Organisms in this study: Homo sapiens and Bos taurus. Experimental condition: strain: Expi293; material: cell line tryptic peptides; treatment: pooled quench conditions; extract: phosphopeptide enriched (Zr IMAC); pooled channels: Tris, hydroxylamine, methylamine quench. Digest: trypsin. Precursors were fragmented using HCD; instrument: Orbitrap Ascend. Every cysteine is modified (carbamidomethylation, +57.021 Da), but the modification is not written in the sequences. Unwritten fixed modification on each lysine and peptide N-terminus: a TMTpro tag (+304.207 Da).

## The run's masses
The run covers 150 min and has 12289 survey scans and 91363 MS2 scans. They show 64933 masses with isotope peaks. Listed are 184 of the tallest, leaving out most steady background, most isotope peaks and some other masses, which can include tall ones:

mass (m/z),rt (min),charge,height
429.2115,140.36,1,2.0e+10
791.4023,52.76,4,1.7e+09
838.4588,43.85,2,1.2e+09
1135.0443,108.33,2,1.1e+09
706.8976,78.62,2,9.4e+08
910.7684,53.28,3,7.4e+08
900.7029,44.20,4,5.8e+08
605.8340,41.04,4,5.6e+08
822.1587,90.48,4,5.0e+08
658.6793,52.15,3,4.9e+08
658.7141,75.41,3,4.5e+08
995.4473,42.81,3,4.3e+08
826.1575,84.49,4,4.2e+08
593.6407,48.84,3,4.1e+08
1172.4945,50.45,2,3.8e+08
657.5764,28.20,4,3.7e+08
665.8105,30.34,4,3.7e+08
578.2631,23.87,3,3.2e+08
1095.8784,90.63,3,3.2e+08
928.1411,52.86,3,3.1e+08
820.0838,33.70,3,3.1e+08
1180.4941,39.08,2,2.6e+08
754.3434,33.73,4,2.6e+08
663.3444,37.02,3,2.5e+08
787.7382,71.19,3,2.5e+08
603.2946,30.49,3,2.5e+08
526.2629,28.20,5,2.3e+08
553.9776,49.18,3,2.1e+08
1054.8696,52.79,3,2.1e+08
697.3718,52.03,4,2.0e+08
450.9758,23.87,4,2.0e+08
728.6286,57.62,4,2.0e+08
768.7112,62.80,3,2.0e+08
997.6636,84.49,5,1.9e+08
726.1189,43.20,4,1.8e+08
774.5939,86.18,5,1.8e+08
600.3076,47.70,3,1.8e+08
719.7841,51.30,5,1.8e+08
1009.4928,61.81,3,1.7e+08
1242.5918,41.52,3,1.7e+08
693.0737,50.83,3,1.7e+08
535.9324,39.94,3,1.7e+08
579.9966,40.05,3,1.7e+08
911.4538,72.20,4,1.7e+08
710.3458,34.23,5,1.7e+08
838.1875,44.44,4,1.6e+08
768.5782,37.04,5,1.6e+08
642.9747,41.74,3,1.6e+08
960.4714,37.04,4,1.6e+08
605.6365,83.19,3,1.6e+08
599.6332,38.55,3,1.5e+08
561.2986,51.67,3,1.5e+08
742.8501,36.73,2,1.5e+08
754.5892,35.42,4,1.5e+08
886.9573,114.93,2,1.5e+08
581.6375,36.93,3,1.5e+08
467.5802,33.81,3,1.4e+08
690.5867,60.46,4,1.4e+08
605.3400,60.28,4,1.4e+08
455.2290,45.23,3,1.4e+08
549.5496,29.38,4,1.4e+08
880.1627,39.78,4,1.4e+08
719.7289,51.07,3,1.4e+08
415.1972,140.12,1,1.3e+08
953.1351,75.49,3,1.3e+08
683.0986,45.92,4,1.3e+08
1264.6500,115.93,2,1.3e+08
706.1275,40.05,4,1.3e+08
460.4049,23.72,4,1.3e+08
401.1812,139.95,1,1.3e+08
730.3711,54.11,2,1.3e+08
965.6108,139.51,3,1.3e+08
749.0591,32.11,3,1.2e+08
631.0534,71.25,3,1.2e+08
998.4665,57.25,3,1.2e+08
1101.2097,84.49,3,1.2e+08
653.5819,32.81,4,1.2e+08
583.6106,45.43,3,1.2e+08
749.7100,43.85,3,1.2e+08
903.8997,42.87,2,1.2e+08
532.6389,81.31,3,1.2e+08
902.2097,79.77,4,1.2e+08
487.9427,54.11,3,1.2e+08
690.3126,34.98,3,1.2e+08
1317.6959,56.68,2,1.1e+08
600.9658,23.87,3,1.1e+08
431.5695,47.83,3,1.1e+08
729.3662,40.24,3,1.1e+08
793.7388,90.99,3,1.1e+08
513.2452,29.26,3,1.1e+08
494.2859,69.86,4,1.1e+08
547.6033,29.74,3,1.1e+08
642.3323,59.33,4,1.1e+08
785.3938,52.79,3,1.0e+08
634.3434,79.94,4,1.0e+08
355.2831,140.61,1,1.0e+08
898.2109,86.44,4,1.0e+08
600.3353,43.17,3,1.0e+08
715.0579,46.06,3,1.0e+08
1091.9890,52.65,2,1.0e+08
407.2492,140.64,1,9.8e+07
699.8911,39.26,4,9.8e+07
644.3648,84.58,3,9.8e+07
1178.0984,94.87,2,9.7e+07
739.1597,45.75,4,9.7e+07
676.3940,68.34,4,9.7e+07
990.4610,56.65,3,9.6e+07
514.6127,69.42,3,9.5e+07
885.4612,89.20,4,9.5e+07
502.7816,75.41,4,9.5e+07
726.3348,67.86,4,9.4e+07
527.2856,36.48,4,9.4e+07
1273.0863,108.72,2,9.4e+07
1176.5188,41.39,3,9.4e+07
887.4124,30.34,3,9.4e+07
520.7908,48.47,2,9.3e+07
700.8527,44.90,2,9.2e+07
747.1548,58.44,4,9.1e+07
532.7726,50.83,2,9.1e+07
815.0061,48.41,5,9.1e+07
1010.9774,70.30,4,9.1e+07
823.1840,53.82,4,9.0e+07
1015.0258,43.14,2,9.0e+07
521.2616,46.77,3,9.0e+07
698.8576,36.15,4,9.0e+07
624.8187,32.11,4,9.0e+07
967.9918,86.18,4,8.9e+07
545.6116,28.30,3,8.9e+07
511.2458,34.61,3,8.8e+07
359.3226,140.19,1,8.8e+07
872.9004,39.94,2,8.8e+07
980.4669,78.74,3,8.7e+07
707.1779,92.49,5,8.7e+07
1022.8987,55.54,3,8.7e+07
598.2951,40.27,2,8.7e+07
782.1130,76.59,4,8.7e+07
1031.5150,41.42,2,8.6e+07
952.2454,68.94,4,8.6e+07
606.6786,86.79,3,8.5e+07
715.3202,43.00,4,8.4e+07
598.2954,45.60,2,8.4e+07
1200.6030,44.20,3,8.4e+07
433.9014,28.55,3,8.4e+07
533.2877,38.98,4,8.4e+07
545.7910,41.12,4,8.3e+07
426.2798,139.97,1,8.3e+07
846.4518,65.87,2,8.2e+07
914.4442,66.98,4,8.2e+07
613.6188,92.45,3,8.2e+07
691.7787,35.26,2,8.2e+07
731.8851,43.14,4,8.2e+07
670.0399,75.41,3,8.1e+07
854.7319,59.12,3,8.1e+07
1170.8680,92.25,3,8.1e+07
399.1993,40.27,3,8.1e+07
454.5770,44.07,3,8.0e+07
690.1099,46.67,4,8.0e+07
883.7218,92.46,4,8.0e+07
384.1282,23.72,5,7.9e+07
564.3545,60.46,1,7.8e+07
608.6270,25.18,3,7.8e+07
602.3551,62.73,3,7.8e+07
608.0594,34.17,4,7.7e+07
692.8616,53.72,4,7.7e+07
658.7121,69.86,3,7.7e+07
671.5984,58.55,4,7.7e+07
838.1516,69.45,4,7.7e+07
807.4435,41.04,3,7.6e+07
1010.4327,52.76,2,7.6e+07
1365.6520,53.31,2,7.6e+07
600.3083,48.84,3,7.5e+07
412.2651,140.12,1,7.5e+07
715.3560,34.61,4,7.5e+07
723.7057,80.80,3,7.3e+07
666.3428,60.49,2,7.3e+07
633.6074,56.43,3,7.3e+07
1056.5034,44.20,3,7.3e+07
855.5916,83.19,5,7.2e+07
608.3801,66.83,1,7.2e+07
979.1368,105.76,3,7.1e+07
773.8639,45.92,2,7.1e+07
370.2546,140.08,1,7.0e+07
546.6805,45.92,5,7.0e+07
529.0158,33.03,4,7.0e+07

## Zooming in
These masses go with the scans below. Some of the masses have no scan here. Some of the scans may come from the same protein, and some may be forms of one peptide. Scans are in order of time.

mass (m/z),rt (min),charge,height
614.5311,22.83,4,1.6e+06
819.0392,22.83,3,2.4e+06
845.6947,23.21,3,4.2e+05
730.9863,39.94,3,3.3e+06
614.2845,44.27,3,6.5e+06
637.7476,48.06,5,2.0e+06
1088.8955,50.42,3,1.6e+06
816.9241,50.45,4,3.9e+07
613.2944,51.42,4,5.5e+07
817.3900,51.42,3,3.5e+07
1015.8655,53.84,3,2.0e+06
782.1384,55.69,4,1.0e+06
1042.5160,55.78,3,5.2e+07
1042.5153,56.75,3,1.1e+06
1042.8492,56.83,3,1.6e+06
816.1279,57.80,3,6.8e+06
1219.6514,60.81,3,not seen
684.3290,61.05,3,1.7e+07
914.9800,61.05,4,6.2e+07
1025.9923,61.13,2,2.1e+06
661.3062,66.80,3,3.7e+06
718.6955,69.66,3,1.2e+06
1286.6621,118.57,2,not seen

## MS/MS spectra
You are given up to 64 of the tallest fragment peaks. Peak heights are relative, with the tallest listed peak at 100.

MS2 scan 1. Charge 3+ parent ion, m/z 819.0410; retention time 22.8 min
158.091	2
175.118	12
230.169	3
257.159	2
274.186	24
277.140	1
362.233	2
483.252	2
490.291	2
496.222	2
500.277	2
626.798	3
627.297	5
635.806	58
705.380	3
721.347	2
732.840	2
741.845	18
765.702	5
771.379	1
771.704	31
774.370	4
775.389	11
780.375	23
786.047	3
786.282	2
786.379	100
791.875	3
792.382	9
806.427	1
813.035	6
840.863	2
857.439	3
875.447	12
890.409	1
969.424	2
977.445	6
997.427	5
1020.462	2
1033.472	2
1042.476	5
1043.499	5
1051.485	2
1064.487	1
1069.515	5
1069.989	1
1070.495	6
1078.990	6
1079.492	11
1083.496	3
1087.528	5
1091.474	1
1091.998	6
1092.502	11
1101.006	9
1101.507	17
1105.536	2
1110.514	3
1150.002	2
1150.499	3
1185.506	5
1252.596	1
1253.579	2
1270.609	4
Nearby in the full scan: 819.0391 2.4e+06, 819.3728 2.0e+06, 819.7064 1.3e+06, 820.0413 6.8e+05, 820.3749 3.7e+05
Fragment annotation:
  175.12 y1 +R
  274.19 y2 +V
  500.28 y4 +PE
  775.39 y7 +TSS
  890.41 y8 +D
  977.45 y9 +S
  1270.61 y11 +HR
  635.81 y11²⁺
  741.85 y13²⁺ +PD
  362.23 b1 +G
  490.29 b2 +Q
  705.38 b4 +SQ
  806.43 b5 +T
  1185.51 b8 +S[Phospho]PD
  840.86 b12²⁺
  1091.47 b17²⁺
  158.09 y1-NH3
  257.16 y2-NH3
  483.25 y4-NH3
  1252.60 y11-H2O
  1253.58 y11-NH3
  626.80 y11-H2O²⁺
  627.30 y11-NH3²⁺
  732.84 y13-H2O²⁺
  875.45 b6-H3PO4
  1087.53 b8-H3PO4
  791.88 b12-H3PO4²⁺
  1042.48 b17-H3PO4²⁺
  786.38 precursor-H3PO4³⁺
  813.04 precursor-H2O³⁺
  496.22 internal DHRS
Potential peptides:
  GQSQTS[Phospho]PDHRSDTSSPEVR - 99%
Source protein: Serine/arginine repetitive matrix protein 2 (SRRM2, Q9UQ35)

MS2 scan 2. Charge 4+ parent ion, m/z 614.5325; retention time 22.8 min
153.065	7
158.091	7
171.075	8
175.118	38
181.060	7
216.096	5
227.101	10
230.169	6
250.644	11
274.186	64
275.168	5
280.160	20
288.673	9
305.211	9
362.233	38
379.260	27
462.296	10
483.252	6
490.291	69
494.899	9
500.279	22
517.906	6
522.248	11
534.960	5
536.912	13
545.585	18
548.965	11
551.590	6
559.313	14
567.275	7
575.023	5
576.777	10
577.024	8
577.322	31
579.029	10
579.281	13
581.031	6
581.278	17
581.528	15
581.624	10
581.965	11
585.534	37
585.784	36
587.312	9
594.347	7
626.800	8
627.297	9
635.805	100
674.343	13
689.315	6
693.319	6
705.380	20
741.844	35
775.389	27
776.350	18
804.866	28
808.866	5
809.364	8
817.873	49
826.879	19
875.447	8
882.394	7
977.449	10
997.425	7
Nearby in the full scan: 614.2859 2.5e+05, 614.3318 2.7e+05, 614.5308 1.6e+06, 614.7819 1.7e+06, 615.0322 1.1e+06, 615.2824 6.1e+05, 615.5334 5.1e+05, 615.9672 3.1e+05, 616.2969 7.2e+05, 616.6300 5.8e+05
The same neutral mass as scan 1, in a different charge state and at about the same time. Shared peaks include scan 1's b4, y1, y2, y4, y7, y9, y11²⁺ and y13²⁺.
Fragment annotation:
  175.12 y1 +R
  274.19 y2 +V
  500.28 y4 +PE
  250.64 y4²⁺
  587.31 y5 +S
  674.34 y6 +S
  775.39 y7 +T
  977.45 y9 +SD
  567.28 y10²⁺ +R
  635.81 y11²⁺ +H
  693.32 y12²⁺ +D
  741.84 y13²⁺ +P
  494.90 y13³⁺
  362.23 b1 +G
  490.29 b2 +Q
  577.32 b3 +S
  705.38 b4 +Q
  158.09 y1-NH3
  483.25 y4-NH3
  626.80 y11-H2O²⁺
  627.30 y11-NH3²⁺
  776.35 y14-H3PO4²⁺
  826.88 y15-H3PO4²⁺
  559.31 b3-H2O
  875.45 b6-H3PO4
  462.30 a2
  216.10 internal QS
  227.10 internal PE
  305.21 tag ion
Potential peptides:
  GQSQTS[Phospho]PDHRSDTSSPEVR - 95%
Source protein: Serine/arginine repetitive matrix protein 2 (SRRM2, Q9UQ35)

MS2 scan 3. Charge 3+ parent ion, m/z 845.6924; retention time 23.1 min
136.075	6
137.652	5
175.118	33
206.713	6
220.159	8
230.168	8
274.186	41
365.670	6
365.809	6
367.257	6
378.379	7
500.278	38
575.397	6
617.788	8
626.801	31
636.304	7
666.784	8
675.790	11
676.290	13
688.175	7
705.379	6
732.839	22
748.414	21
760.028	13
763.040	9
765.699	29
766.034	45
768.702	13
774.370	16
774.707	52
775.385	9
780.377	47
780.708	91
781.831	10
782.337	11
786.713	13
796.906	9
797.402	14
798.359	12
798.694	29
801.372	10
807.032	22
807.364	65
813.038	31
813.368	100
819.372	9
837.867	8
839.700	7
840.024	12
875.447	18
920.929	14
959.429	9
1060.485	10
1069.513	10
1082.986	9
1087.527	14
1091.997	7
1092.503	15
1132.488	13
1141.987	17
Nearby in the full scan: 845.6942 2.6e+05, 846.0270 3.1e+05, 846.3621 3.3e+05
Compared with scan 1, this peptide measures about 79.95 Da heavier. The peaks in common include that scan's b4, y1, y2, y4 and y7. Shifted by that mass, divided by the ion's charge: scan 1's y11²⁺ to 675.79, y13²⁺ to 781.83.
Fragment annotation:
  175.12 y1 +R
  274.19 y2 +V
  500.28 y4 +PE
  775.39 y7 +TSS
  675.79 y11²⁺
  781.83 y13²⁺ +PD
  705.38 b4
  959.43 y9-H3PO4
  626.80 y11-H3PO4²⁺
  666.78 y11-H2O²⁺
  732.84 y13-H3PO4²⁺
  875.45 b6-H3PO4
  1087.53 b8-H3PO4
  813.04 precursor-H3PO4³⁺
  839.70 precursor-H2O³⁺
  840.02 precursor-NH3³⁺
  676.29 y11²⁺ M+1
  782.34 y13²⁺ M+1
Potential peptides:
  GQSQTS[Phospho]PDHRS[Phospho]DTSSPEVR - 60%
  GQSQTS[Phospho]PDHRSDTSS[Phospho]PEVR - 15%
  GQSQT[Phospho]SPDHRS[Phospho]DTSSPEVR - 5%
  anything else - 20%
Localization is not certain.
Source protein: Serine/arginine repetitive matrix protein 2 (SRRM2, Q9UQ35), if the peptide is right

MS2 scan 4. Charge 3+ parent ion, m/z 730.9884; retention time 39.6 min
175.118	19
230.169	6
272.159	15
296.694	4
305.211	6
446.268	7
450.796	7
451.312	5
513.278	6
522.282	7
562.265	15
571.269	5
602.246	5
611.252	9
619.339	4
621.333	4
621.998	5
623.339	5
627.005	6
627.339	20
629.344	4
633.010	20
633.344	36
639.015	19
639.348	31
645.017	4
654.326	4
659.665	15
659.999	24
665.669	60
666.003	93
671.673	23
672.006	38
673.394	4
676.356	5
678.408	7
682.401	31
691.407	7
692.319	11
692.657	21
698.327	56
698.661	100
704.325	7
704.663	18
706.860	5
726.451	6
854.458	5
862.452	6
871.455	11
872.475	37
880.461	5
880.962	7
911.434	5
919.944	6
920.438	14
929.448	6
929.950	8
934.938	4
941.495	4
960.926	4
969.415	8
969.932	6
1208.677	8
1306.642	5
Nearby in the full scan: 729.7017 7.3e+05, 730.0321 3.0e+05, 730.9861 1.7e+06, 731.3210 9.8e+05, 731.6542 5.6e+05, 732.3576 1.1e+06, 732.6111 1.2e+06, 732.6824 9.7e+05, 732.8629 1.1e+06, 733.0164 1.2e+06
Fragment annotation:
  175.12 y1 +R
  446.27 y4 +LAS
  676.36 y6 +TE
  872.48 y8 +PV
  854.46 y8-H2O
  941.50 y9-H3PO4
  611.25 b8-H3PO4²⁺
  698.33 precursor-H3PO4³⁺
  698.66 precursor-H3PO4³⁺ M+1
Potential peptides:
  GGRSRS[Phospho]S[Phospho]S[Phospho]PVTELASR - 15%
  GGRS[Phospho]RSS[Phospho]S[Phospho]PVTELASR - 15%
  GGRS[Phospho]RS[Phospho]SS[Phospho]PVTELASR - 10%
  anything else - 60%
Localization is not certain.
Source protein: Serine/arginine repetitive matrix protein 2 (SRRM2, Q9UQ35), if the peptide is right

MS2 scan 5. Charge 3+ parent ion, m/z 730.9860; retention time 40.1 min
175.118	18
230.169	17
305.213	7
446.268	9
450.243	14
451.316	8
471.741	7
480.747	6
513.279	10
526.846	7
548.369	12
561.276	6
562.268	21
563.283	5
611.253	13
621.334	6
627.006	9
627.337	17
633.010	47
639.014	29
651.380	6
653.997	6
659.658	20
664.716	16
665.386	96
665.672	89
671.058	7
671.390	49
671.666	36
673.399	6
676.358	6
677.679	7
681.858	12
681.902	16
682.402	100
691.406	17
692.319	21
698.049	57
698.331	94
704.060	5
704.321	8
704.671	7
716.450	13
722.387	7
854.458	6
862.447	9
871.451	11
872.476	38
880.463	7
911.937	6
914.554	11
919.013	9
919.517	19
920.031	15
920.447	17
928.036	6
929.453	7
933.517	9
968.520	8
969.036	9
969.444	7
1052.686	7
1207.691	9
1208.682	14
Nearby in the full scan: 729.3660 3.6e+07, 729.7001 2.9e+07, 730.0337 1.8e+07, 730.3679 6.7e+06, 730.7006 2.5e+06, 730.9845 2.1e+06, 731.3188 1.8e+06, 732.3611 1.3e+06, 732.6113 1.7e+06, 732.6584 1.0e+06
Fragment annotation:
  175.12 y1 +R
  446.27 y4 +LAS
  676.36 y6 +TE
  872.48 y8 +PV
  854.46 y8-H2O
  880.46 b5-H2O
  611.25 b8-H3PO4²⁺
  698.33 precursor-H3PO4³⁺
  305.21 tag ion
Potential peptides:
  GGRS[Phospho]RS[Phospho]SS[Phospho]PVTELASR - 20%
  GGRSRS[Phospho]S[Phospho]S[Phospho]PVTELASR - 15%
  GGRS[Phospho]RSS[Phospho]S[Phospho]PVTELASR - 15%
  anything else - 50%
Localization is not certain.
Source protein: Serine/arginine repetitive matrix protein 2 (SRRM2, Q9UQ35), if the peptide is right

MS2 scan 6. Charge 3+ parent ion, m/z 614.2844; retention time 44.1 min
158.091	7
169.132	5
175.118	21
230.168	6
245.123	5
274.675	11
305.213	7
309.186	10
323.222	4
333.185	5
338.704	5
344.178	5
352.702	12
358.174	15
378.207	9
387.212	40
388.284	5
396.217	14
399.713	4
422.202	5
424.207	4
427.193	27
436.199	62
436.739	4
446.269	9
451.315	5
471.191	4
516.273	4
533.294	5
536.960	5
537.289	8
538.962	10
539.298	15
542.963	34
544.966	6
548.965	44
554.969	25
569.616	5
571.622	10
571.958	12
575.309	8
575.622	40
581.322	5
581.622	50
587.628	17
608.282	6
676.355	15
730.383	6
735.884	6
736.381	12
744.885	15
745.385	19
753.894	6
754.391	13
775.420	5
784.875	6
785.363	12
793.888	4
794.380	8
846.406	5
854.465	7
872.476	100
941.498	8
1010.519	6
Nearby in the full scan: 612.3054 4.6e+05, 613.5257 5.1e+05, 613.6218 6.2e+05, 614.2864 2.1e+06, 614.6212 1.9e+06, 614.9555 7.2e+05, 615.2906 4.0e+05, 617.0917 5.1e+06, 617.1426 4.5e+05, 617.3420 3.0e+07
Fragment annotation:
  175.12 y1 +R
  333.19 y3 +AS
  446.27 y4 +L
  575.31 y5 +E
  676.36 y6 +T
  775.42 y7 +V
  872.48 y8 +P
  436.74 y8²⁺
  274.68 b2²⁺ +SR
  358.17 b3²⁺ +S[Phospho]
  158.09 y1-NH3
  245.12 y2-NH3
  854.47 y8-H2O
  941.50 y9-H3PO4
  309.19 b3-H3PO4²⁺
  352.70 b4-H3PO4²⁺
  436.20 b5-H3PO4²⁺
  784.88 b12-H3PO4²⁺
  581.62 precursor-H3PO4³⁺
  608.28 precursor-H2O³⁺
  344.18 internal TEL
  305.21 tag ion
Potential peptides:
  SRS[Phospho]SS[Phospho]PVTELASR - 70%
  S[Phospho]RSSS[Phospho]PVTELASR - 25%
  SRSS[Phospho]S[Phospho]PVTELASR - 5%
Localization is not certain.
Source protein: Serine/arginine repetitive matrix protein 2 (SRRM2, Q9UQ35)

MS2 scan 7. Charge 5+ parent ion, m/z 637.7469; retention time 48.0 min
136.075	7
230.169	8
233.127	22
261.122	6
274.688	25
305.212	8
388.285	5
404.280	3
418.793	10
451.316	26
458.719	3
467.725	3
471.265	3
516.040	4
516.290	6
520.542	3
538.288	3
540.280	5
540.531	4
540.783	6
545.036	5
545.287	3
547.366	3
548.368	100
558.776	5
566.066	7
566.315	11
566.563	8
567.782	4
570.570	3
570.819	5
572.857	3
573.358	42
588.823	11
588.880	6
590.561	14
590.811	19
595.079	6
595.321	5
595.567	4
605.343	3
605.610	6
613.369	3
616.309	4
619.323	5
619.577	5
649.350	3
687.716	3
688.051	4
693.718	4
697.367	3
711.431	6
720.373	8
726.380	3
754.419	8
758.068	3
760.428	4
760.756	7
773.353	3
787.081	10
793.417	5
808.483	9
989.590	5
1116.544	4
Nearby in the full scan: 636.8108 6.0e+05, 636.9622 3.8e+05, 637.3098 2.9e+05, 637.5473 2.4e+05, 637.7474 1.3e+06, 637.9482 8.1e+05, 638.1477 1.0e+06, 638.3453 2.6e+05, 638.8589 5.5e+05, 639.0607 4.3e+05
Fragment annotation:
  451.32 y1 +K
  548.37 y2 +P
  274.69 y2²⁺
  711.43 y3 +Y
  808.48 y4 +P
  404.28 b1 +V
  418.79 b2²⁺ +K
  649.35 b11³⁺
  697.37 b13³⁺ +SG
  726.38 b14³⁺ +S
  573.36 b5-H3PO4²⁺
  233.13 internal PY-CO
  261.12 internal PY
  136.08 immonium Y
  305.21 tag ion
Potential peptides:
  VKPET[Phospho]PPRQSHSGSISPYPK - 75%
  VKPETPPRQSHSGSIS[Phospho]PYPK - 15%
Localization is not certain.
Source protein: Serine/arginine repetitive matrix protein 2 (SRRM2, Q9UQ35)

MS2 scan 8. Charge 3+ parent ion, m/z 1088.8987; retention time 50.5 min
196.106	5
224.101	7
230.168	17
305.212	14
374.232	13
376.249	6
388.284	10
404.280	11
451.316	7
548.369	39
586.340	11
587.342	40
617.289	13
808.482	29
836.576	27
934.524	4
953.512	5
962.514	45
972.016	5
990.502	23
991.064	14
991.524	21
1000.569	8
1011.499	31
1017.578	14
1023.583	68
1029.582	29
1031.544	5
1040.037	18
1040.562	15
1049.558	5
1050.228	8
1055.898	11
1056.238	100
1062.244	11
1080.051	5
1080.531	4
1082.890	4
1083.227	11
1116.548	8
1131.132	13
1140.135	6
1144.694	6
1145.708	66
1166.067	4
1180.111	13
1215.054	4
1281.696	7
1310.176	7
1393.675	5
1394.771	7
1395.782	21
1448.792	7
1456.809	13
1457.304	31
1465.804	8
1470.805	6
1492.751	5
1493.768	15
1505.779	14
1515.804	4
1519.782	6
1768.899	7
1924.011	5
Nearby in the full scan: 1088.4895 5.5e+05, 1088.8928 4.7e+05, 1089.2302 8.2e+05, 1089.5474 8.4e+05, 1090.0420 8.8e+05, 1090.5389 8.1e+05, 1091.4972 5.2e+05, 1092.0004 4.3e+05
Fragment annotation:
  451.32 y1 +K
  548.37 y2 +P
  808.48 y4 +PY
  1011.50 y15²⁺
  1215.05 y18²⁺ +PET[Phospho]
  404.28 b1 +V
  836.58 b2 +K
  1924.01 y15-H3PO4
  962.51 y15-H3PO4²⁺
  1166.07 y18-H3PO4²⁺
  1145.71 b5-H3PO4
  1080.05 b14-H3PO4²⁺
  1180.11 b16-H3PO4²⁺
  1310.18 b18-H3PO4²⁺
  1056.24 precursor-H3PO4³⁺
  1082.89 precursor-H2O³⁺
  1083.23 precursor-NH3³⁺
  305.21 tag ion
Potential peptides:
  VKPET[Phospho]PPRQSHS[Phospho]GSISPYPK - 30%
  VKPET[Phospho]PPRQS[Phospho]HSGSISPYPK - 25%
  VKPET[Phospho]PPRQSHSGSIS[Phospho]PYPK - 20%
  VKPET[Phospho]PPRQSHSGS[Phospho]ISPYPK - 10%
Localization is not certain.
Source protein: Serine/arginine repetitive matrix protein 2 (SRRM2, Q9UQ35)

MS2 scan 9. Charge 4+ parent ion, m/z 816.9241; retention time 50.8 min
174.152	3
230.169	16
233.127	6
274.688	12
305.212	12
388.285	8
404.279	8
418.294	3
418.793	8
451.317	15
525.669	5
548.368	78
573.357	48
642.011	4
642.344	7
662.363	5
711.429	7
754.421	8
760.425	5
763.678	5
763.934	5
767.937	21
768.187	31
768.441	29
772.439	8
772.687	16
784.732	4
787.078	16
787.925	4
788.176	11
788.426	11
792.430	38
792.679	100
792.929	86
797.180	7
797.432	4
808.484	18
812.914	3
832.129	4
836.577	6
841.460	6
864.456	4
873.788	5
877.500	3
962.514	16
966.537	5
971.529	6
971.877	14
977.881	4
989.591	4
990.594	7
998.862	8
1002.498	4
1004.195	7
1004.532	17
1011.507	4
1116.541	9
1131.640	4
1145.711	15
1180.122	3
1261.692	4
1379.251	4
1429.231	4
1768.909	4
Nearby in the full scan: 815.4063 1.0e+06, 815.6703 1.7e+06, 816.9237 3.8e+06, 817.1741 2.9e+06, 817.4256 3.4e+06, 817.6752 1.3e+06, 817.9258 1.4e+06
Fragment annotation:
  451.32 y1 +K
  548.37 y2 +P
  274.69 y2²⁺
  711.43 y3 +Y
  808.48 y4 +P
  1011.51 y15²⁺
  404.28 b1 +V
  836.58 b2 +K
  418.79 b2²⁺
  877.50 y5-H3PO4
  990.59 y6-H3PO4
  962.51 y15-H3PO4²⁺
  1002.50 y15-H2O²⁺
  1145.71 b5-H3PO4
  573.36 b5-H3PO4²⁺
  662.36 b6-NH3²⁺
  1180.12 b16-H3PO4²⁺
  792.43 precursor-H3PO4⁴⁺
  305.21 tag ion
  792.68 precursor-H3PO4⁴⁺ M+1
  792.93 precursor-H3PO4⁴⁺ M+2
Potential peptides:
  VKPET[Phospho]PPRQSHSGSIS[Phospho]PYPK - 70%
  VKPET[Phospho]PPRQS[Phospho]HSGSISPYPK - 5%
  VKPET[Phospho]PPRQSHS[Phospho]GSISPYPK - 5%
  anything else - 20%
Localization is not certain.
Source protein: Serine/arginine repetitive matrix protein 2 (SRRM2, Q9UQ35)

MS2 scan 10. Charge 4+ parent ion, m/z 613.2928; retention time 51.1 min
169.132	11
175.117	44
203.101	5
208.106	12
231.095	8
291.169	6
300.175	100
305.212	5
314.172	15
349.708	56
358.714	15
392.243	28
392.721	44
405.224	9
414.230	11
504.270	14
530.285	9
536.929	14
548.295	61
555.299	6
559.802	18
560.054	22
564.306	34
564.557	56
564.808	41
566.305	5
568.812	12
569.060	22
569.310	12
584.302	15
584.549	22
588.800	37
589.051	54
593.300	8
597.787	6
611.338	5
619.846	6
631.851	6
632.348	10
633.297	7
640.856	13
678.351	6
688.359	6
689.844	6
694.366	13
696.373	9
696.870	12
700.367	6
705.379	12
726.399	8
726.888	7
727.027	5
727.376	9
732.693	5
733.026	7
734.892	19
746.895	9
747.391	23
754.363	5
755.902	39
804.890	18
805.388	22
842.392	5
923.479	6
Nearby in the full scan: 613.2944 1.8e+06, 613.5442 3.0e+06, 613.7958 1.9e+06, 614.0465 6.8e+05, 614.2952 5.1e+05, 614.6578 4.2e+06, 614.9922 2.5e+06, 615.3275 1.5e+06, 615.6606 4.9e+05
Fragment annotation:
  175.12 y1 +R
  392.72 y6²⁺
  597.79 y9²⁺ +SRS[Phospho]
  633.30 y10²⁺ +A
  689.84 y11²⁺ +L
  754.36 y12²⁺ +E
  804.89 y13²⁺ +T
  536.93 y13³⁺
  392.24 b1 +S
  842.39 b5
  640.86 y11-H3PO4²⁺
  705.38 y12-H3PO4²⁺
  755.90 y13-H3PO4²⁺
  548.30 b3-H3PO4
  588.80 precursor-H3PO4⁴⁺
  611.34 internal PVTELA
  305.21 tag ion
  589.05 precursor-H3PO4⁴⁺ M+1
  805.39 y13²⁺ M+1
Potential peptides:
  SSS[Phospho]PVTELASRS[Phospho]PIRQDR - 75%
  SS[Phospho]SPVTELASRS[Phospho]PIRQDR - 15%
  SSS[Phospho]PVTELAS[Phospho]RSPIRQDR - 5%
Localization is not certain.
Source protein: Serine/arginine repetitive matrix protein 2 (SRRM2, Q9UQ35)

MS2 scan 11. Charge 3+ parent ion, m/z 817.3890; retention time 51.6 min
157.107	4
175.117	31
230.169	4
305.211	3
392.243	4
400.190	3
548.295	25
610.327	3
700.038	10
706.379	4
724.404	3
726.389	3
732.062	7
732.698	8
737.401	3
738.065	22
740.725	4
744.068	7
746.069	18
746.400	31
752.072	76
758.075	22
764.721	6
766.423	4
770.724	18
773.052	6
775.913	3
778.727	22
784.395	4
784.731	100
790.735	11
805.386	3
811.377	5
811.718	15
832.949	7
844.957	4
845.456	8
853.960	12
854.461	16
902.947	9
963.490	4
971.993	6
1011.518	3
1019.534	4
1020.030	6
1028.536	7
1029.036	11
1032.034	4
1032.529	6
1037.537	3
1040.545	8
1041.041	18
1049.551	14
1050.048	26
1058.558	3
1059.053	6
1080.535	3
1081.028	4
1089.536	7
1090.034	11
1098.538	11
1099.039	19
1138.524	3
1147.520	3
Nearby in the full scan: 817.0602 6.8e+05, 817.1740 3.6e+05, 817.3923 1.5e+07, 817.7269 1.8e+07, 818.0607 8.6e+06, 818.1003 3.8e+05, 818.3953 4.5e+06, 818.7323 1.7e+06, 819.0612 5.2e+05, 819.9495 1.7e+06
Fragment annotation:
  175.12 y1 +R
  902.95 y15²⁺
  392.24 b1 +S
  1138.52 b17²⁺
  157.11 y1-H2O
  400.19 y3-H2O
  766.42 y6-H2O
  853.96 y15-H3PO4²⁺
  548.30 b3-H3PO4
  845.46 b6-H3PO4
  1032.03 b16-H3PO4²⁺
  784.73 precursor-H3PO4³⁺
  811.72 precursor-NH3³⁺
  610.33 internal PIRQD
  305.21 tag ion
  854.46 y15-H3PO4²⁺ M+1
  1032.53 b16-H3PO4²⁺ M+1
Potential peptides:
  SSS[Phospho]PVTELASRS[Phospho]PIRQDR - 65%
  SSS[Phospho]PVTELAS[Phospho]RSPIRQDR - 15%
  anything else - 20%
Localization is not certain.
Source protein: Serine/arginine repetitive matrix protein 2 (SRRM2, Q9UQ35), if the peptide is right

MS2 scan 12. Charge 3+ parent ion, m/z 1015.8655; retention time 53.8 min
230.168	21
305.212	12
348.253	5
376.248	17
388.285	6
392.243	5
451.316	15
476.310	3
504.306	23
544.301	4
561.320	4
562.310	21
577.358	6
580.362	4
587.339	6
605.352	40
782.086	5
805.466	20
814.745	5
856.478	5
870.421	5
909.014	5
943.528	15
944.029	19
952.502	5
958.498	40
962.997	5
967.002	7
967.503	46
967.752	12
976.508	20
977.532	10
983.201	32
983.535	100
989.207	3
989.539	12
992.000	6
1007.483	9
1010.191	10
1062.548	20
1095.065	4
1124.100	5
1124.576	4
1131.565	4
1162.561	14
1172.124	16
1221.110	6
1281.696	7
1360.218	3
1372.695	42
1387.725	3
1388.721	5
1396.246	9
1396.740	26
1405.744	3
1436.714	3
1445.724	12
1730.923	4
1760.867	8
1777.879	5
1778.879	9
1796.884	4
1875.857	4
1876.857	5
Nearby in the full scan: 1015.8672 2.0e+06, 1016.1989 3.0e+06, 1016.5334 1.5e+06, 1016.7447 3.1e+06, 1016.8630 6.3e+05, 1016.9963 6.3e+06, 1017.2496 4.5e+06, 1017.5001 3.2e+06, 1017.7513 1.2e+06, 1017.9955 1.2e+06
Fragment annotation:
  451.32 y1 +K
  580.36 y2 +E
  805.47 y4 +PQ
  1062.55 y6 +PC
  1221.11 y17²⁺
  376.25 b1 +A
  504.31 b2 +Q
  605.35 b3 +T
  856.48 b6 +PPG
  909.01 b13²⁺
  1131.57 y7-H3PO4
  1172.12 y17-H3PO4²⁺
  587.34 b3-H2O
  943.53 b14-H3PO4²⁺
  348.25 a1
  476.31 a2
  577.36 a3
  983.20 precursor-H3PO4³⁺
  1010.19 precursor-NH3³⁺
  305.21 tag ion
  944.03 b14-H3PO4²⁺ M+1
  983.54 precursor-H3PO4³⁺ M+1
Potential peptides:
  AQTPPGPSLSGSKS[Phospho]PCPQEK - 85%
  anything else - 15%
Source protein: Serine/arginine repetitive matrix protein 2 (SRRM2, Q9UQ35)

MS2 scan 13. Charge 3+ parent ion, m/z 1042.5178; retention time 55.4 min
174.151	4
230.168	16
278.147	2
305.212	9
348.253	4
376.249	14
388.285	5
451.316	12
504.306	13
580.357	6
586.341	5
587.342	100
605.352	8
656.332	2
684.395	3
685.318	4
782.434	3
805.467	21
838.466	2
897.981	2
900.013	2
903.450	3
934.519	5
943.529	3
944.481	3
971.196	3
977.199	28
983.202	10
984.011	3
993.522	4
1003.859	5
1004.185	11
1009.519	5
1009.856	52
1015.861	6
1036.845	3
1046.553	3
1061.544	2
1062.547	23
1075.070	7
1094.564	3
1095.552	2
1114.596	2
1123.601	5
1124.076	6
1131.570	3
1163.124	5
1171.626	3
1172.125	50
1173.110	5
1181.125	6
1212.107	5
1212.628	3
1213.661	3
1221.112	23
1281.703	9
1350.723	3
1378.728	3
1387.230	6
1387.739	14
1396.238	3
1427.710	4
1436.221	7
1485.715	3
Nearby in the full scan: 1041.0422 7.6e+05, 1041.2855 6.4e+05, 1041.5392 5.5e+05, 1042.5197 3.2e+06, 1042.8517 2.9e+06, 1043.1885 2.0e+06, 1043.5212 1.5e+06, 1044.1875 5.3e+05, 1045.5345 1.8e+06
Compared with scan 12, this peptide measures about 79.96 Da heavier. Shared peaks include scan 12's b1, b2, y1, y2, y4, y6 and y17²⁺. Moved by the same mass: that scan's b3 to 685.32.
Fragment annotation:
  451.32 y1 +K
  580.36 y2 +E
  805.47 y4 +PQ
  1062.55 y6 +PC
  903.45 y10²⁺
  1095.55 y14²⁺
  1221.11 y17²⁺ +PPG
  376.25 b1 +A
  504.31 b2 +Q
  685.32 b3 +T[Phospho]
  1131.57 y7-H3PO4
  782.43 y8-H3PO4²⁺
  897.98 y11-H3PO4²⁺
  1046.55 y14-H3PO4²⁺
  1075.07 y15-H3PO4²⁺
  1123.60 y16-H3PO4²⁺
  1172.13 y17-H3PO4²⁺
  1212.11 y17-H2O²⁺
  587.34 b3-H3PO4
  684.40 b4-H3PO4
  838.47 b6-H3PO4
  900.01 b13-H3PO4²⁺
  348.25 a1
  1009.86 precursor-H3PO4³⁺
  1036.85 precursor-NH3³⁺
  305.21 tag ion
Potential peptides:
  AQT[Phospho]PPGPSLSGSKS[Phospho]PCPQEK - 98%
Source protein: Serine/arginine repetitive matrix protein 2 (SRRM2, Q9UQ35)

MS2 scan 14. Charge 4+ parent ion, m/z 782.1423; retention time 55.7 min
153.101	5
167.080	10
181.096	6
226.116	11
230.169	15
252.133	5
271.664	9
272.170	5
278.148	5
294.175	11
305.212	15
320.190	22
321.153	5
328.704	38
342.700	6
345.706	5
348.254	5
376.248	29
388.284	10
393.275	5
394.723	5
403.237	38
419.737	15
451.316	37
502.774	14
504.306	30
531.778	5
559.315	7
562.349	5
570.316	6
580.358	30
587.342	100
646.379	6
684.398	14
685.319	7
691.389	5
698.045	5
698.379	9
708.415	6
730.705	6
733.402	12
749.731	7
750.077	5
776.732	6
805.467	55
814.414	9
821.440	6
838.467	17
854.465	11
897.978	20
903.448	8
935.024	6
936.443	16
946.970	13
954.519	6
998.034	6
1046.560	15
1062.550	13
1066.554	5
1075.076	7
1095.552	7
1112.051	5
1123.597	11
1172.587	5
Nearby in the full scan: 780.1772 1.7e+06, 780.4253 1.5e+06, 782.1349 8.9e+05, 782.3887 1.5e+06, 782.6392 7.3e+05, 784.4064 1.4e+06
The same neutral mass as scan 13, at another charge and at about the same time. The peaks in common include scan 13's b2, b3, y1, y2, y4, y6, y10²⁺ and y14²⁺.
Fragment annotation:
  451.32 y1 +K
  580.36 y2 +E
  708.42 y3 +Q
  805.47 y4 +P
  403.24 y4²⁺
  1062.55 y6 +PC
  531.78 y6²⁺
  903.45 y10²⁺
  946.97 y11²⁺ +S
  1095.55 y14²⁺ +PSL
  730.71 y14³⁺
  1172.59 y16²⁺ +PG
  814.41 y17³⁺ +P
  376.25 b1 +A
  504.31 b2 +Q
  685.32 b3 +T[Phospho]
  936.44 b6 +PPG
  562.35 y2-H2O
  691.39 y3-NH3
  345.71 y3-H2O²⁺
  394.72 y4-NH3²⁺
  854.47 y10-H3PO4²⁺
  897.98 y11-H3PO4²⁺
  954.52 y12-H3PO4²⁺
  998.03 y13-H3PO4²⁺
  1046.56 y14-H3PO4²⁺
  1075.08 y15-H3PO4²⁺
  1123.60 y16-H3PO4²⁺
  587.34 b3-H3PO4
  684.40 b4-H3PO4
  838.47 b6-H3PO4
  1112.05 b16-H3PO4²⁺
  348.25 a1
  226.12 internal PQ
  252.13 internal PPG
  305.21 tag ion
Potential peptides:
  AQT[Phospho]PPGPSLSGSKS[Phospho]PCPQEK - 85%
  AQT[Phospho]PPGPSLSGS[Phospho]KSPCPQEK - 15%
Localization is not certain.
Source protein: Serine/arginine repetitive matrix protein 2 (SRRM2, Q9UQ35)

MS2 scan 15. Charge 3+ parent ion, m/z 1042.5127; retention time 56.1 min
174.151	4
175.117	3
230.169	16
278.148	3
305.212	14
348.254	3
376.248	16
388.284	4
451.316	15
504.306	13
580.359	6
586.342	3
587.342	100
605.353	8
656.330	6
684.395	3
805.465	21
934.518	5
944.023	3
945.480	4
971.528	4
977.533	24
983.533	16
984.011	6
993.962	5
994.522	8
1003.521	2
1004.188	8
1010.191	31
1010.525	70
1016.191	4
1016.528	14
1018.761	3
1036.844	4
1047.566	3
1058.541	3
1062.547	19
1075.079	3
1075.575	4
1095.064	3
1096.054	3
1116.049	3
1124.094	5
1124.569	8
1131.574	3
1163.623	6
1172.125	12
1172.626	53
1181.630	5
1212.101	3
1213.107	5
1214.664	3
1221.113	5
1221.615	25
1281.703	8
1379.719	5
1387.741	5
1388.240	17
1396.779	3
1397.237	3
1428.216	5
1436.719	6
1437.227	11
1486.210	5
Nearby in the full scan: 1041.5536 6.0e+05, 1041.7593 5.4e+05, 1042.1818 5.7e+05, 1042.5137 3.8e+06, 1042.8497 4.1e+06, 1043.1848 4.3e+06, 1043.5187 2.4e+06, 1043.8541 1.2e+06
Same precursor as scan 13. Shared peaks include scan 13's b1, b2, y1, y2, y4, y6 and y17²⁺.
Fragment annotation:
  451.32 y1 +K
  580.36 y2 +E
  805.47 y4 +PQ
  1062.55 y6 +PC
  1221.11 y17²⁺
  376.25 b1 +A
  504.31 b2 +Q
  1131.57 y7-H3PO4
  1075.08 y15-H3PO4²⁺
  1172.13 y17-H3PO4²⁺
  1212.10 y17-H2O²⁺
  587.34 b3-H3PO4
  684.40 b4-H3PO4
  348.25 a1
  1036.84 precursor-NH3³⁺
  305.21 tag ion
  1075.58 y15-H3PO4²⁺ M+1
Potential peptides:
  AQT[Phospho]PPGPSLSGSKS[Phospho]PCPQEK - 65%
  AQTPPGPS[Phospho]LSGSKS[Phospho]PCPQEK - 10%
  AQT[Phospho]PPGPSLSGS[Phospho]KSPCPQEK - 5%
  AQT[Phospho]PPGPSLS[Phospho]GSKSPCPQEK - 5%
  anything else - 15%
Localization is not certain.
Source protein: Serine/arginine repetitive matrix protein 2 (SRRM2, Q9UQ35)

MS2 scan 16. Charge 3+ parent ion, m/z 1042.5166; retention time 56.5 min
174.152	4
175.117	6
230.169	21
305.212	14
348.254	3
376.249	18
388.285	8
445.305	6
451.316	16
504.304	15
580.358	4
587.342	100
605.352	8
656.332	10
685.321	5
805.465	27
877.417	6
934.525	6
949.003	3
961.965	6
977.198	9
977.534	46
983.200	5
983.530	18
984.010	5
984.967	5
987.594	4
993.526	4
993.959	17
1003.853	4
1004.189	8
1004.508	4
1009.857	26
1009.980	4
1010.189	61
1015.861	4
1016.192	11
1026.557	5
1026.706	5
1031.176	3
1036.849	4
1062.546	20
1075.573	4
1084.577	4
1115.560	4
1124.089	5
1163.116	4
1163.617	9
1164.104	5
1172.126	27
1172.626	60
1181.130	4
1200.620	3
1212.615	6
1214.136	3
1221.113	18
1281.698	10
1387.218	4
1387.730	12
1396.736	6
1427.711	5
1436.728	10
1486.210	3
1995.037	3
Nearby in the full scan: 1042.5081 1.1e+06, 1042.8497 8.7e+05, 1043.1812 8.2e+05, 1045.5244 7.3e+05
Same precursor as scan 13. Shared peaks include that scan's b1, b2, b3, y1, y2, y4, y6 and y17²⁺.
Fragment annotation:
  451.32 y1 +K
  580.36 y2 +E
  805.47 y4 +PQ
  1062.55 y6 +PC
  1221.11 y17²⁺
  376.25 b1 +A
  504.30 b2 +Q
  685.32 b3 +T[Phospho]
  949.00 b13²⁺
  1995.04 y13-H3PO4
  1115.56 y15-NH3²⁺
  1172.13 y17-H3PO4²⁺
  1212.62 y17-NH3²⁺
  587.34 b3-H3PO4
  348.25 a1
  1009.86 precursor-H3PO4³⁺
  1036.85 precursor-NH3³⁺
  305.21 tag ion
  1010.19 precursor-H3PO4³⁺ M+1
  1172.63 y17-H3PO4²⁺ M+1
Potential peptides:
  AQT[Phospho]PPGPSLSGSKS[Phospho]PCPQEK - 70%
  AQT[Phospho]PPGPSLS[Phospho]GSKSPCPQEK - 5%
  AQT[Phospho]PPGPSLSGS[Phospho]KSPCPQEK - 5%
  AQT[Phospho]PPGPS[Phospho]LSGSKSPCPQEK - 5%
Localization is not certain.
Source protein: Serine/arginine repetitive matrix protein 2 (SRRM2, Q9UQ35)

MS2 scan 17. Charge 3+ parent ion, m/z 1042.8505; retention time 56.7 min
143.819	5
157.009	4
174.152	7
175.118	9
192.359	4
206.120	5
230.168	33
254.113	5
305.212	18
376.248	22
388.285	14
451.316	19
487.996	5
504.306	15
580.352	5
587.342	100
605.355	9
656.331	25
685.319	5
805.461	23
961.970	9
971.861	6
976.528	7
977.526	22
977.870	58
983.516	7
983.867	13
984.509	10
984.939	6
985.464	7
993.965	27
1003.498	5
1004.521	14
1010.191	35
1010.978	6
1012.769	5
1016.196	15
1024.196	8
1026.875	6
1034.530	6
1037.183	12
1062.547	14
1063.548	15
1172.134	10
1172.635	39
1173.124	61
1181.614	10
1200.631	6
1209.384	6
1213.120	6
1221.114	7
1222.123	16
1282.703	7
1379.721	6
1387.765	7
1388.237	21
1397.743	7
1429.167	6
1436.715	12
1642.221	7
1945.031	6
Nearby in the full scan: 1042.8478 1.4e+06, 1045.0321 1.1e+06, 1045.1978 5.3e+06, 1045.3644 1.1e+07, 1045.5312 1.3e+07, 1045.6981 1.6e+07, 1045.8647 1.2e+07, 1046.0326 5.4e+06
Fragment annotation:
  451.32 y1 +K
  580.35 y2 +E
  805.46 y4 +PQ
  1062.55 y6 +PC
  1221.11 y17²⁺
  376.25 b1 +A
  504.31 b2 +Q
  685.32 b3 +T[Phospho]
  1172.13 y17-H3PO4²⁺
  587.34 b3-H3PO4
  983.52 b14-H3PO4²⁺
  305.21 tag ion
  1063.55 y6 M+1
  1172.64 y17-H3PO4²⁺ M+1
Potential peptides:
  AQT[Phospho]PPGPSLSGSKS[Phospho]PCPQEK as its M+1 isotope - 50%
  AQT[Phospho]PPGPSLS[Phospho]GSKSPCPQEK as its M+1 isotope - 15%
  AQT[Phospho]PPGPSLSGS[Phospho]KSPCPQEK as its M+1 isotope - 10%
  AQT[Phospho]PPGPS[Phospho]LSGSKSPCPQEK as its M+1 isotope - 10%
  anything else - 15%
Localization is not certain.
Source protein: Serine/arginine repetitive matrix protein 2 (SRRM2, Q9UQ35)

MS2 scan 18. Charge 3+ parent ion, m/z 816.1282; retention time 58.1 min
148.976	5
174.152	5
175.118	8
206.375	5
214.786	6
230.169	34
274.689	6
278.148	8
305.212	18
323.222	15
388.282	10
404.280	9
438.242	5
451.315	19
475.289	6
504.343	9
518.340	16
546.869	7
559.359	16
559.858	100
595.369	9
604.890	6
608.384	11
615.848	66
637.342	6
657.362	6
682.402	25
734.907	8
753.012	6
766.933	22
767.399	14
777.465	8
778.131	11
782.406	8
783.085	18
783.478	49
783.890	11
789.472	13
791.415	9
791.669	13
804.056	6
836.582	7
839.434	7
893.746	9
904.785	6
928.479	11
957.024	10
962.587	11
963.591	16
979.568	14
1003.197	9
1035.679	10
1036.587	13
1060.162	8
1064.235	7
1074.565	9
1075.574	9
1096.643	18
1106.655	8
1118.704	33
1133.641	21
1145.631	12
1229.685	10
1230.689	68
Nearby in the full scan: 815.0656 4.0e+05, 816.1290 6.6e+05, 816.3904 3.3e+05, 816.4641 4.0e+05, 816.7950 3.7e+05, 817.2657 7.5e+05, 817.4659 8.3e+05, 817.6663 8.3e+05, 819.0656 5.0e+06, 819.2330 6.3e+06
Fragment annotation:
  451.32 y1 +K
  595.37 y3 +GS
  682.40 y4 +S
  979.57 y7 +PSL
  1036.59 y8 +G
  1133.64 y9 +P
  1230.69 y10 +P
  615.85 y10²⁺
  404.28 b1 +V
  836.58 b2 +K
  1035.68 b4 +AQ
  518.34 b4²⁺
  657.36 y11-H3PO4²⁺
  1118.70 b5-H3PO4
  559.86 b5-H3PO4²⁺
  608.38 b6-H3PO4²⁺
  783.48 precursor-H3PO4³⁺
  504.34 internal KA
  305.21 tag ion
Potential peptides:
  VKAQT[Phospho]PPGPSLSGSK - 99%
Source protein: Serine/arginine repetitive matrix protein 2 (SRRM2, Q9UQ35)

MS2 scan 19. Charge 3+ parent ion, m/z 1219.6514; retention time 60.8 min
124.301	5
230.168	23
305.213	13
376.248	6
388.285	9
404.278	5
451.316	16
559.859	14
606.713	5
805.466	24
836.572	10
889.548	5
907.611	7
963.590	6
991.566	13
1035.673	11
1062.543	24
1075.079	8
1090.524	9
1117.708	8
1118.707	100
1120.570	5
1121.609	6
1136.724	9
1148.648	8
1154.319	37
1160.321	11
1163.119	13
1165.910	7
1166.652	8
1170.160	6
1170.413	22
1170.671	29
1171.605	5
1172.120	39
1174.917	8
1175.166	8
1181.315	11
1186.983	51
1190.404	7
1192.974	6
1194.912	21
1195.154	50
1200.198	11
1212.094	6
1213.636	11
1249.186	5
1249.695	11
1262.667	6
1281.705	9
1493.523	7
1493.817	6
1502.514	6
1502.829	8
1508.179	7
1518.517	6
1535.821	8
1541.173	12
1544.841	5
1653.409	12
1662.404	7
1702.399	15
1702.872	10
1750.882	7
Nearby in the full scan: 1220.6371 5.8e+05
Fragment annotation:
  451.32 y1 +K
  805.47 y4 +PQE
  1062.54 y6 +PC
  404.28 b1 +V
  836.57 b2 +K
  907.61 b3 +A
  1035.67 b4 +Q
  1075.08 y15-H3PO4²⁺
  1172.12 y17-H3PO4²⁺
  1212.09 y17-H2O²⁺
  1118.71 b5-H3PO4
  559.86 b5-H3PO4²⁺
  1249.19 b16-H3PO4²⁺
  1186.98 precursor-H3PO4³⁺
  1213.64 precursor-H2O³⁺
  305.21 tag ion
  1249.70 b16-H3PO4²⁺ M+1
Potential peptides:
  VKAQT[Phospho]PPGPSLSGSKS[Phospho]PCPQEK - 45%
  VKAQT[Phospho]PPGPS[Phospho]LSGSKSPCPQEK - 15%
  VKAQT[Phospho]PPGPSLS[Phospho]GSKSPCPQEK - 15%
  VKAQT[Phospho]PPGPSLSGS[Phospho]KSPCPQEK - 10%
  anything else - 15%
Localization is not certain.
Source protein: Serine/arginine repetitive matrix protein 2 (SRRM2, Q9UQ35)

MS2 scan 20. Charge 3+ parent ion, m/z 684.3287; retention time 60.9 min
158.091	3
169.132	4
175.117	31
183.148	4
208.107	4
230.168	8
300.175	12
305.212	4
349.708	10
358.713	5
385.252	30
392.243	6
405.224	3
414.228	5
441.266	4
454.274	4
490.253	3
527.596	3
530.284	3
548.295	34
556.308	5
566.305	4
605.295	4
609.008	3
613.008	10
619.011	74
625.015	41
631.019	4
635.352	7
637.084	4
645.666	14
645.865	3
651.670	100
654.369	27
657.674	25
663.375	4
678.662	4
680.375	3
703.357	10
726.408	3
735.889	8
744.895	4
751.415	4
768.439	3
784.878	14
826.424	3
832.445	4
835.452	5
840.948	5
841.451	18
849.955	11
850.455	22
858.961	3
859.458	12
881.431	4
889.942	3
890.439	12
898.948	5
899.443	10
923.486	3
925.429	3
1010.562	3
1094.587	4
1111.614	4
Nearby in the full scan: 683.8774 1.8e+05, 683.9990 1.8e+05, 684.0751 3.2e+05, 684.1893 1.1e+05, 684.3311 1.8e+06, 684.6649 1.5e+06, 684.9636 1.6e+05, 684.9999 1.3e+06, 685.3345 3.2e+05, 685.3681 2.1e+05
Fragment annotation:
  175.12 y1 +R
  385.25 y3 +PI
  490.25 y8²⁺
  605.30 y10²⁺ +TE
  703.36 y12²⁺ +PV
  392.24 b1 +S
  158.09 y1-NH3
  454.27 y4-H3PO4
  768.44 y7-H3PO4
  441.27 y8-H3PO4²⁺
  1010.56 y9-H3PO4
  1111.61 y10-H3PO4
  556.31 y10-H3PO4²⁺
  654.37 y12-H3PO4²⁺
  548.30 b3-H3PO4
  925.43 b6-H2O
  784.88 b12-H3PO4²⁺
  889.94 b14-H3PO4²⁺
  651.67 precursor-H3PO4³⁺
  305.21 tag ion
Potential peptides:
  SSS[Phospho]PVTELASRS[Phospho]PIR - 90%
  SS[Phospho]SPVTELASRS[Phospho]PIR - 5%
Localization is not certain.
Source protein: Serine/arginine repetitive matrix protein 2 (SRRM2, Q9UQ35)

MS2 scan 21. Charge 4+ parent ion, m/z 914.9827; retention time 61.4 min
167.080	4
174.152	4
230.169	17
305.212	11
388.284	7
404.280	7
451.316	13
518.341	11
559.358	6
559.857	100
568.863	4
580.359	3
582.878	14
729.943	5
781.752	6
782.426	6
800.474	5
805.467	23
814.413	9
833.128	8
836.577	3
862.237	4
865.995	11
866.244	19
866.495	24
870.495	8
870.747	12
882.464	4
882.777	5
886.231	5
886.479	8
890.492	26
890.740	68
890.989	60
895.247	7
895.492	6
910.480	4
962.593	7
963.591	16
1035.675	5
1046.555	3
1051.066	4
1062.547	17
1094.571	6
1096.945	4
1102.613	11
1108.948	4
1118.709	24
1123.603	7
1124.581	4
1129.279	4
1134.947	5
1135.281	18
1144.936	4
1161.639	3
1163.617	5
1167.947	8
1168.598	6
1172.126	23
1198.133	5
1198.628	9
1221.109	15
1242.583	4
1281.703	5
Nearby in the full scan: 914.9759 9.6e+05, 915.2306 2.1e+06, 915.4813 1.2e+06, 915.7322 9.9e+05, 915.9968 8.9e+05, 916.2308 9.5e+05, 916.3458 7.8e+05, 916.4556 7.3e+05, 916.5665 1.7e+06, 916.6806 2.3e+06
Against scan 14, the neutral mass is about 531.36 Da heavier. The peaks in common include that scan's y1, y2, y4, y6 and y17³⁺. Shifted by that mass: that scan's b2 to 1035.68 (b4 here).
Fragment annotation:
  451.32 y1 +K
  580.36 y2 +E
  805.47 y4 +PQ
  1062.55 y6 +PC
  1221.11 y17²⁺
  814.41 y17³⁺
  404.28 b1 +V
  836.58 b2 +K
  1035.68 b4 +AQ
  518.34 b4²⁺
  1046.56 y14-H3PO4²⁺
  1123.60 y16-H3PO4²⁺
  1172.13 y17-H3PO4²⁺
  1118.71 b5-H3PO4
  559.86 b5-H3PO4²⁺
  890.49 precursor-H3PO4⁴⁺
  910.48 precursor-H2O⁴⁺
  305.21 tag ion
  890.74 precursor-H3PO4⁴⁺ M+1
  890.99 precursor-H3PO4⁴⁺ M+2
Potential peptides:
  VKAQT[Phospho]PPGPSLSGSKS[Phospho]PCPQEK - 65%
  VKAQT[Phospho]PPGPSLS[Phospho]GSKSPCPQEK - 10%
  VKAQT[Phospho]PPGPSLSGS[Phospho]KSPCPQEK - 10%
  VKAQT[Phospho]PPGPS[Phospho]LSGSKSPCPQEK - 10%
Localization is not certain.
Source protein: Serine/arginine repetitive matrix protein 2 (SRRM2, Q9UQ35)

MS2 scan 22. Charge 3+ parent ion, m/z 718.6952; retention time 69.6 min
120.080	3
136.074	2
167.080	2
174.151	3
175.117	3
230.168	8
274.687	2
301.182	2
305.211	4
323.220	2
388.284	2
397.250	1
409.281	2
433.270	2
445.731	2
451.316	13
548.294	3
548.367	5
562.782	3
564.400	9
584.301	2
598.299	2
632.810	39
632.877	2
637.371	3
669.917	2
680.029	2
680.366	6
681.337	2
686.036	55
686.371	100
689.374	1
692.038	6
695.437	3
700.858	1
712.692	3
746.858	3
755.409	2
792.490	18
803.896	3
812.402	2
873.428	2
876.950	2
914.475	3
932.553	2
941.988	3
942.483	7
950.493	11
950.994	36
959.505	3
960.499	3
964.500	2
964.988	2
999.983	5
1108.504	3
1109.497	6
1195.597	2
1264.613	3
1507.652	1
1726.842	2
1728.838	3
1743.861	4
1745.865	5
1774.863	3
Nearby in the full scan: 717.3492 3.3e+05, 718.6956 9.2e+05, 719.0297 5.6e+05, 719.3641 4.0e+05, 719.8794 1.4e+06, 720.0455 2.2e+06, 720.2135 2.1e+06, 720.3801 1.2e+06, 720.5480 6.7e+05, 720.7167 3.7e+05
Fragment annotation:
  451.32 y1 +K
  564.40 y2 +L
  695.44 y3 +M
  792.49 y4 +P
  1264.61 y8
  632.81 y8²⁺
  803.90 y11²⁺ +RGE
  433.27 b1 +Q
  548.29 b2 +D
  445.73 b5²⁺ +RGE
  562.78 b7²⁺ +FS
  1195.60 b8 +A
  598.30 b8²⁺
  932.55 y6-H3PO4
  873.43 b5-NH3
  681.34 b10-H3PO4²⁺
  746.86 b11-H3PO4²⁺
  686.04 precursor-H3PO4³⁺
  712.69 precursor-H2O³⁺
  120.08 immonium F
  305.21 tag ion
  686.37 precursor-H3PO4³⁺ M+1
Potential peptides:
  QDRGEFSAS[Phospho]PMLK - 99%
Source protein: Serine/arginine repetitive matrix protein 2 (SRRM2, Q9UQ35)

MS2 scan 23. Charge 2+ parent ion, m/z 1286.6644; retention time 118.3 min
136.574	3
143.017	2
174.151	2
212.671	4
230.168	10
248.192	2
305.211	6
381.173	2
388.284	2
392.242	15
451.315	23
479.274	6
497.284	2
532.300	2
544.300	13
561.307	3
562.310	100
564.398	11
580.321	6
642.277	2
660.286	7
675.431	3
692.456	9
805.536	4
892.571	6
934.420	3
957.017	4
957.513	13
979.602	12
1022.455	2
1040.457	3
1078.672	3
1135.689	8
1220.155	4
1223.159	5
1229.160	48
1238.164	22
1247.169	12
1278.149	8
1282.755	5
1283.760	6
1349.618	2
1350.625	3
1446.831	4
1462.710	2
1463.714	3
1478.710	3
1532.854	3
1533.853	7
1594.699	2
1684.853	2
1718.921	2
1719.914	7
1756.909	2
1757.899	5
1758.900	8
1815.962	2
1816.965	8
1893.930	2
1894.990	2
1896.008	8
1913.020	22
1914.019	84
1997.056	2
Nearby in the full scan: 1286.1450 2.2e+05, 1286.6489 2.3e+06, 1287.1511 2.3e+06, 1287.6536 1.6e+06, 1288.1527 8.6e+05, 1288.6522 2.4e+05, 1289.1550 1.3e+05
Fragment annotation:
  451.32 y1 +K
  564.40 y2 +L
  692.46 y3 +Q
  805.54 y4 +L
  892.57 y5 +S
  979.60 y6 +S
  1078.67 y7 +V
  1135.69 y8 +G
  1282.76 y9 +F
  1532.85 y11 +SY
  1718.92 y13 +GE
  1815.96 y14 +P
  1913.02 y15 +P
  957.02 y15²⁺
  392.24 b1 +S
  479.27 b2 +S
  660.29 b3 +T[Phospho]
  1040.46 b7
  675.43 y3-NH3
  1894.99 y15-H2O
  562.31 b3-H3PO4
  642.28 b3-H2O
  1278.15 precursor-NH3²⁺
  381.17 internal PPGE
  305.21 tag ion
  1283.76 y9 M+1
Potential peptides:
  SST[Phospho]PPGESYFGVSSLQLK - 98%
Source protein: Serine/arginine repetitive matrix protein 2 (SRRM2, Q9UQ35)

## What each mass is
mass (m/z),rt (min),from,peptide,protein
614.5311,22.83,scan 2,GQSQTS[Phospho]PDHRSDTSSPEVR,SRRM2
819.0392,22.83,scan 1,GQSQTS[Phospho]PDHRSDTSSPEVR,SRRM2
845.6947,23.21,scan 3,GQSQTS[Phospho]PDHRS[Phospho]DTSSPEVR (uncertain),"SRRM2, if the peptide is right"
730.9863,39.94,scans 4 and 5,GGRS[Phospho]RS[Phospho]SS[Phospho]PVTELASR (only a guess),"SRRM2, if the peptide is right"
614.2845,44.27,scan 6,SRS[Phospho]SS[Phospho]PVTELASR (site uncertain),SRRM2
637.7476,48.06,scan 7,VKPET[Phospho]PPRQSHSGSISPYPK (site uncertain),SRRM2
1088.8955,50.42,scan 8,VKPET[Phospho]PPRQSHS[Phospho]GSISPYPK (site uncertain),SRRM2
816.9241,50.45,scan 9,VKPET[Phospho]PPRQSHSGSIS[Phospho]PYPK (site uncertain),SRRM2
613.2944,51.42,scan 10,SSS[Phospho]PVTELASRS[Phospho]PIRQDR (site uncertain),SRRM2
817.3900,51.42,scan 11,SSS[Phospho]PVTELASRS[Phospho]PIRQDR (uncertain),"SRRM2, if the peptide is right"
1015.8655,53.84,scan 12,AQTPPGPSLSGSKS[Phospho]PCPQEK,SRRM2
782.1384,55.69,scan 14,AQT[Phospho]PPGPSLSGSKS[Phospho]PCPQEK (site uncertain),SRRM2
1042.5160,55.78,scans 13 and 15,AQT[Phospho]PPGPSLSGSKS[Phospho]PCPQEK,SRRM2
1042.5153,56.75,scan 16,AQT[Phospho]PPGPSLSGSKS[Phospho]PCPQEK (site uncertain),SRRM2
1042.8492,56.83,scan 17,AQT[Phospho]PPGPSLSGSKS[Phospho]PCPQEK as its M+1 isotope (site uncertain),SRRM2
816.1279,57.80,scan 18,VKAQT[Phospho]PPGPSLSGSK,SRRM2
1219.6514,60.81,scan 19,VKAQT[Phospho]PPGPSLSGSKS[Phospho]PCPQEK (site uncertain),SRRM2
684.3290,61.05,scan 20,SSS[Phospho]PVTELASRS[Phospho]PIR (site uncertain),SRRM2
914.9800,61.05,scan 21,VKAQT[Phospho]PPGPSLSGSKS[Phospho]PCPQEK (site uncertain),SRRM2
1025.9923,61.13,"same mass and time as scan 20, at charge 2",SSS[Phospho]PVTELASRS[Phospho]PIR (site uncertain),SRRM2
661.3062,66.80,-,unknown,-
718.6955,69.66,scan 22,QDRGEFSAS[Phospho]PMLK,SRRM2
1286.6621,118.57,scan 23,SST[Phospho]PPGESYFGVSSLQLK,SRRM2

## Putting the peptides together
- Scans 1, 2, 6, 7, 8, 9, 10, 12, 13, 14, 15, 16, 17, 18, 19, 20, 21, 22 and 23: 10 peptides of Serine/arginine repetitive matrix protein 2 (SRRM2, Q9UQ35). These scans cover residues 979-1020, 1041-1077 and 1099-1128 of its 2752 residues. Scans 3, 4, 5 and 11 may belong here too.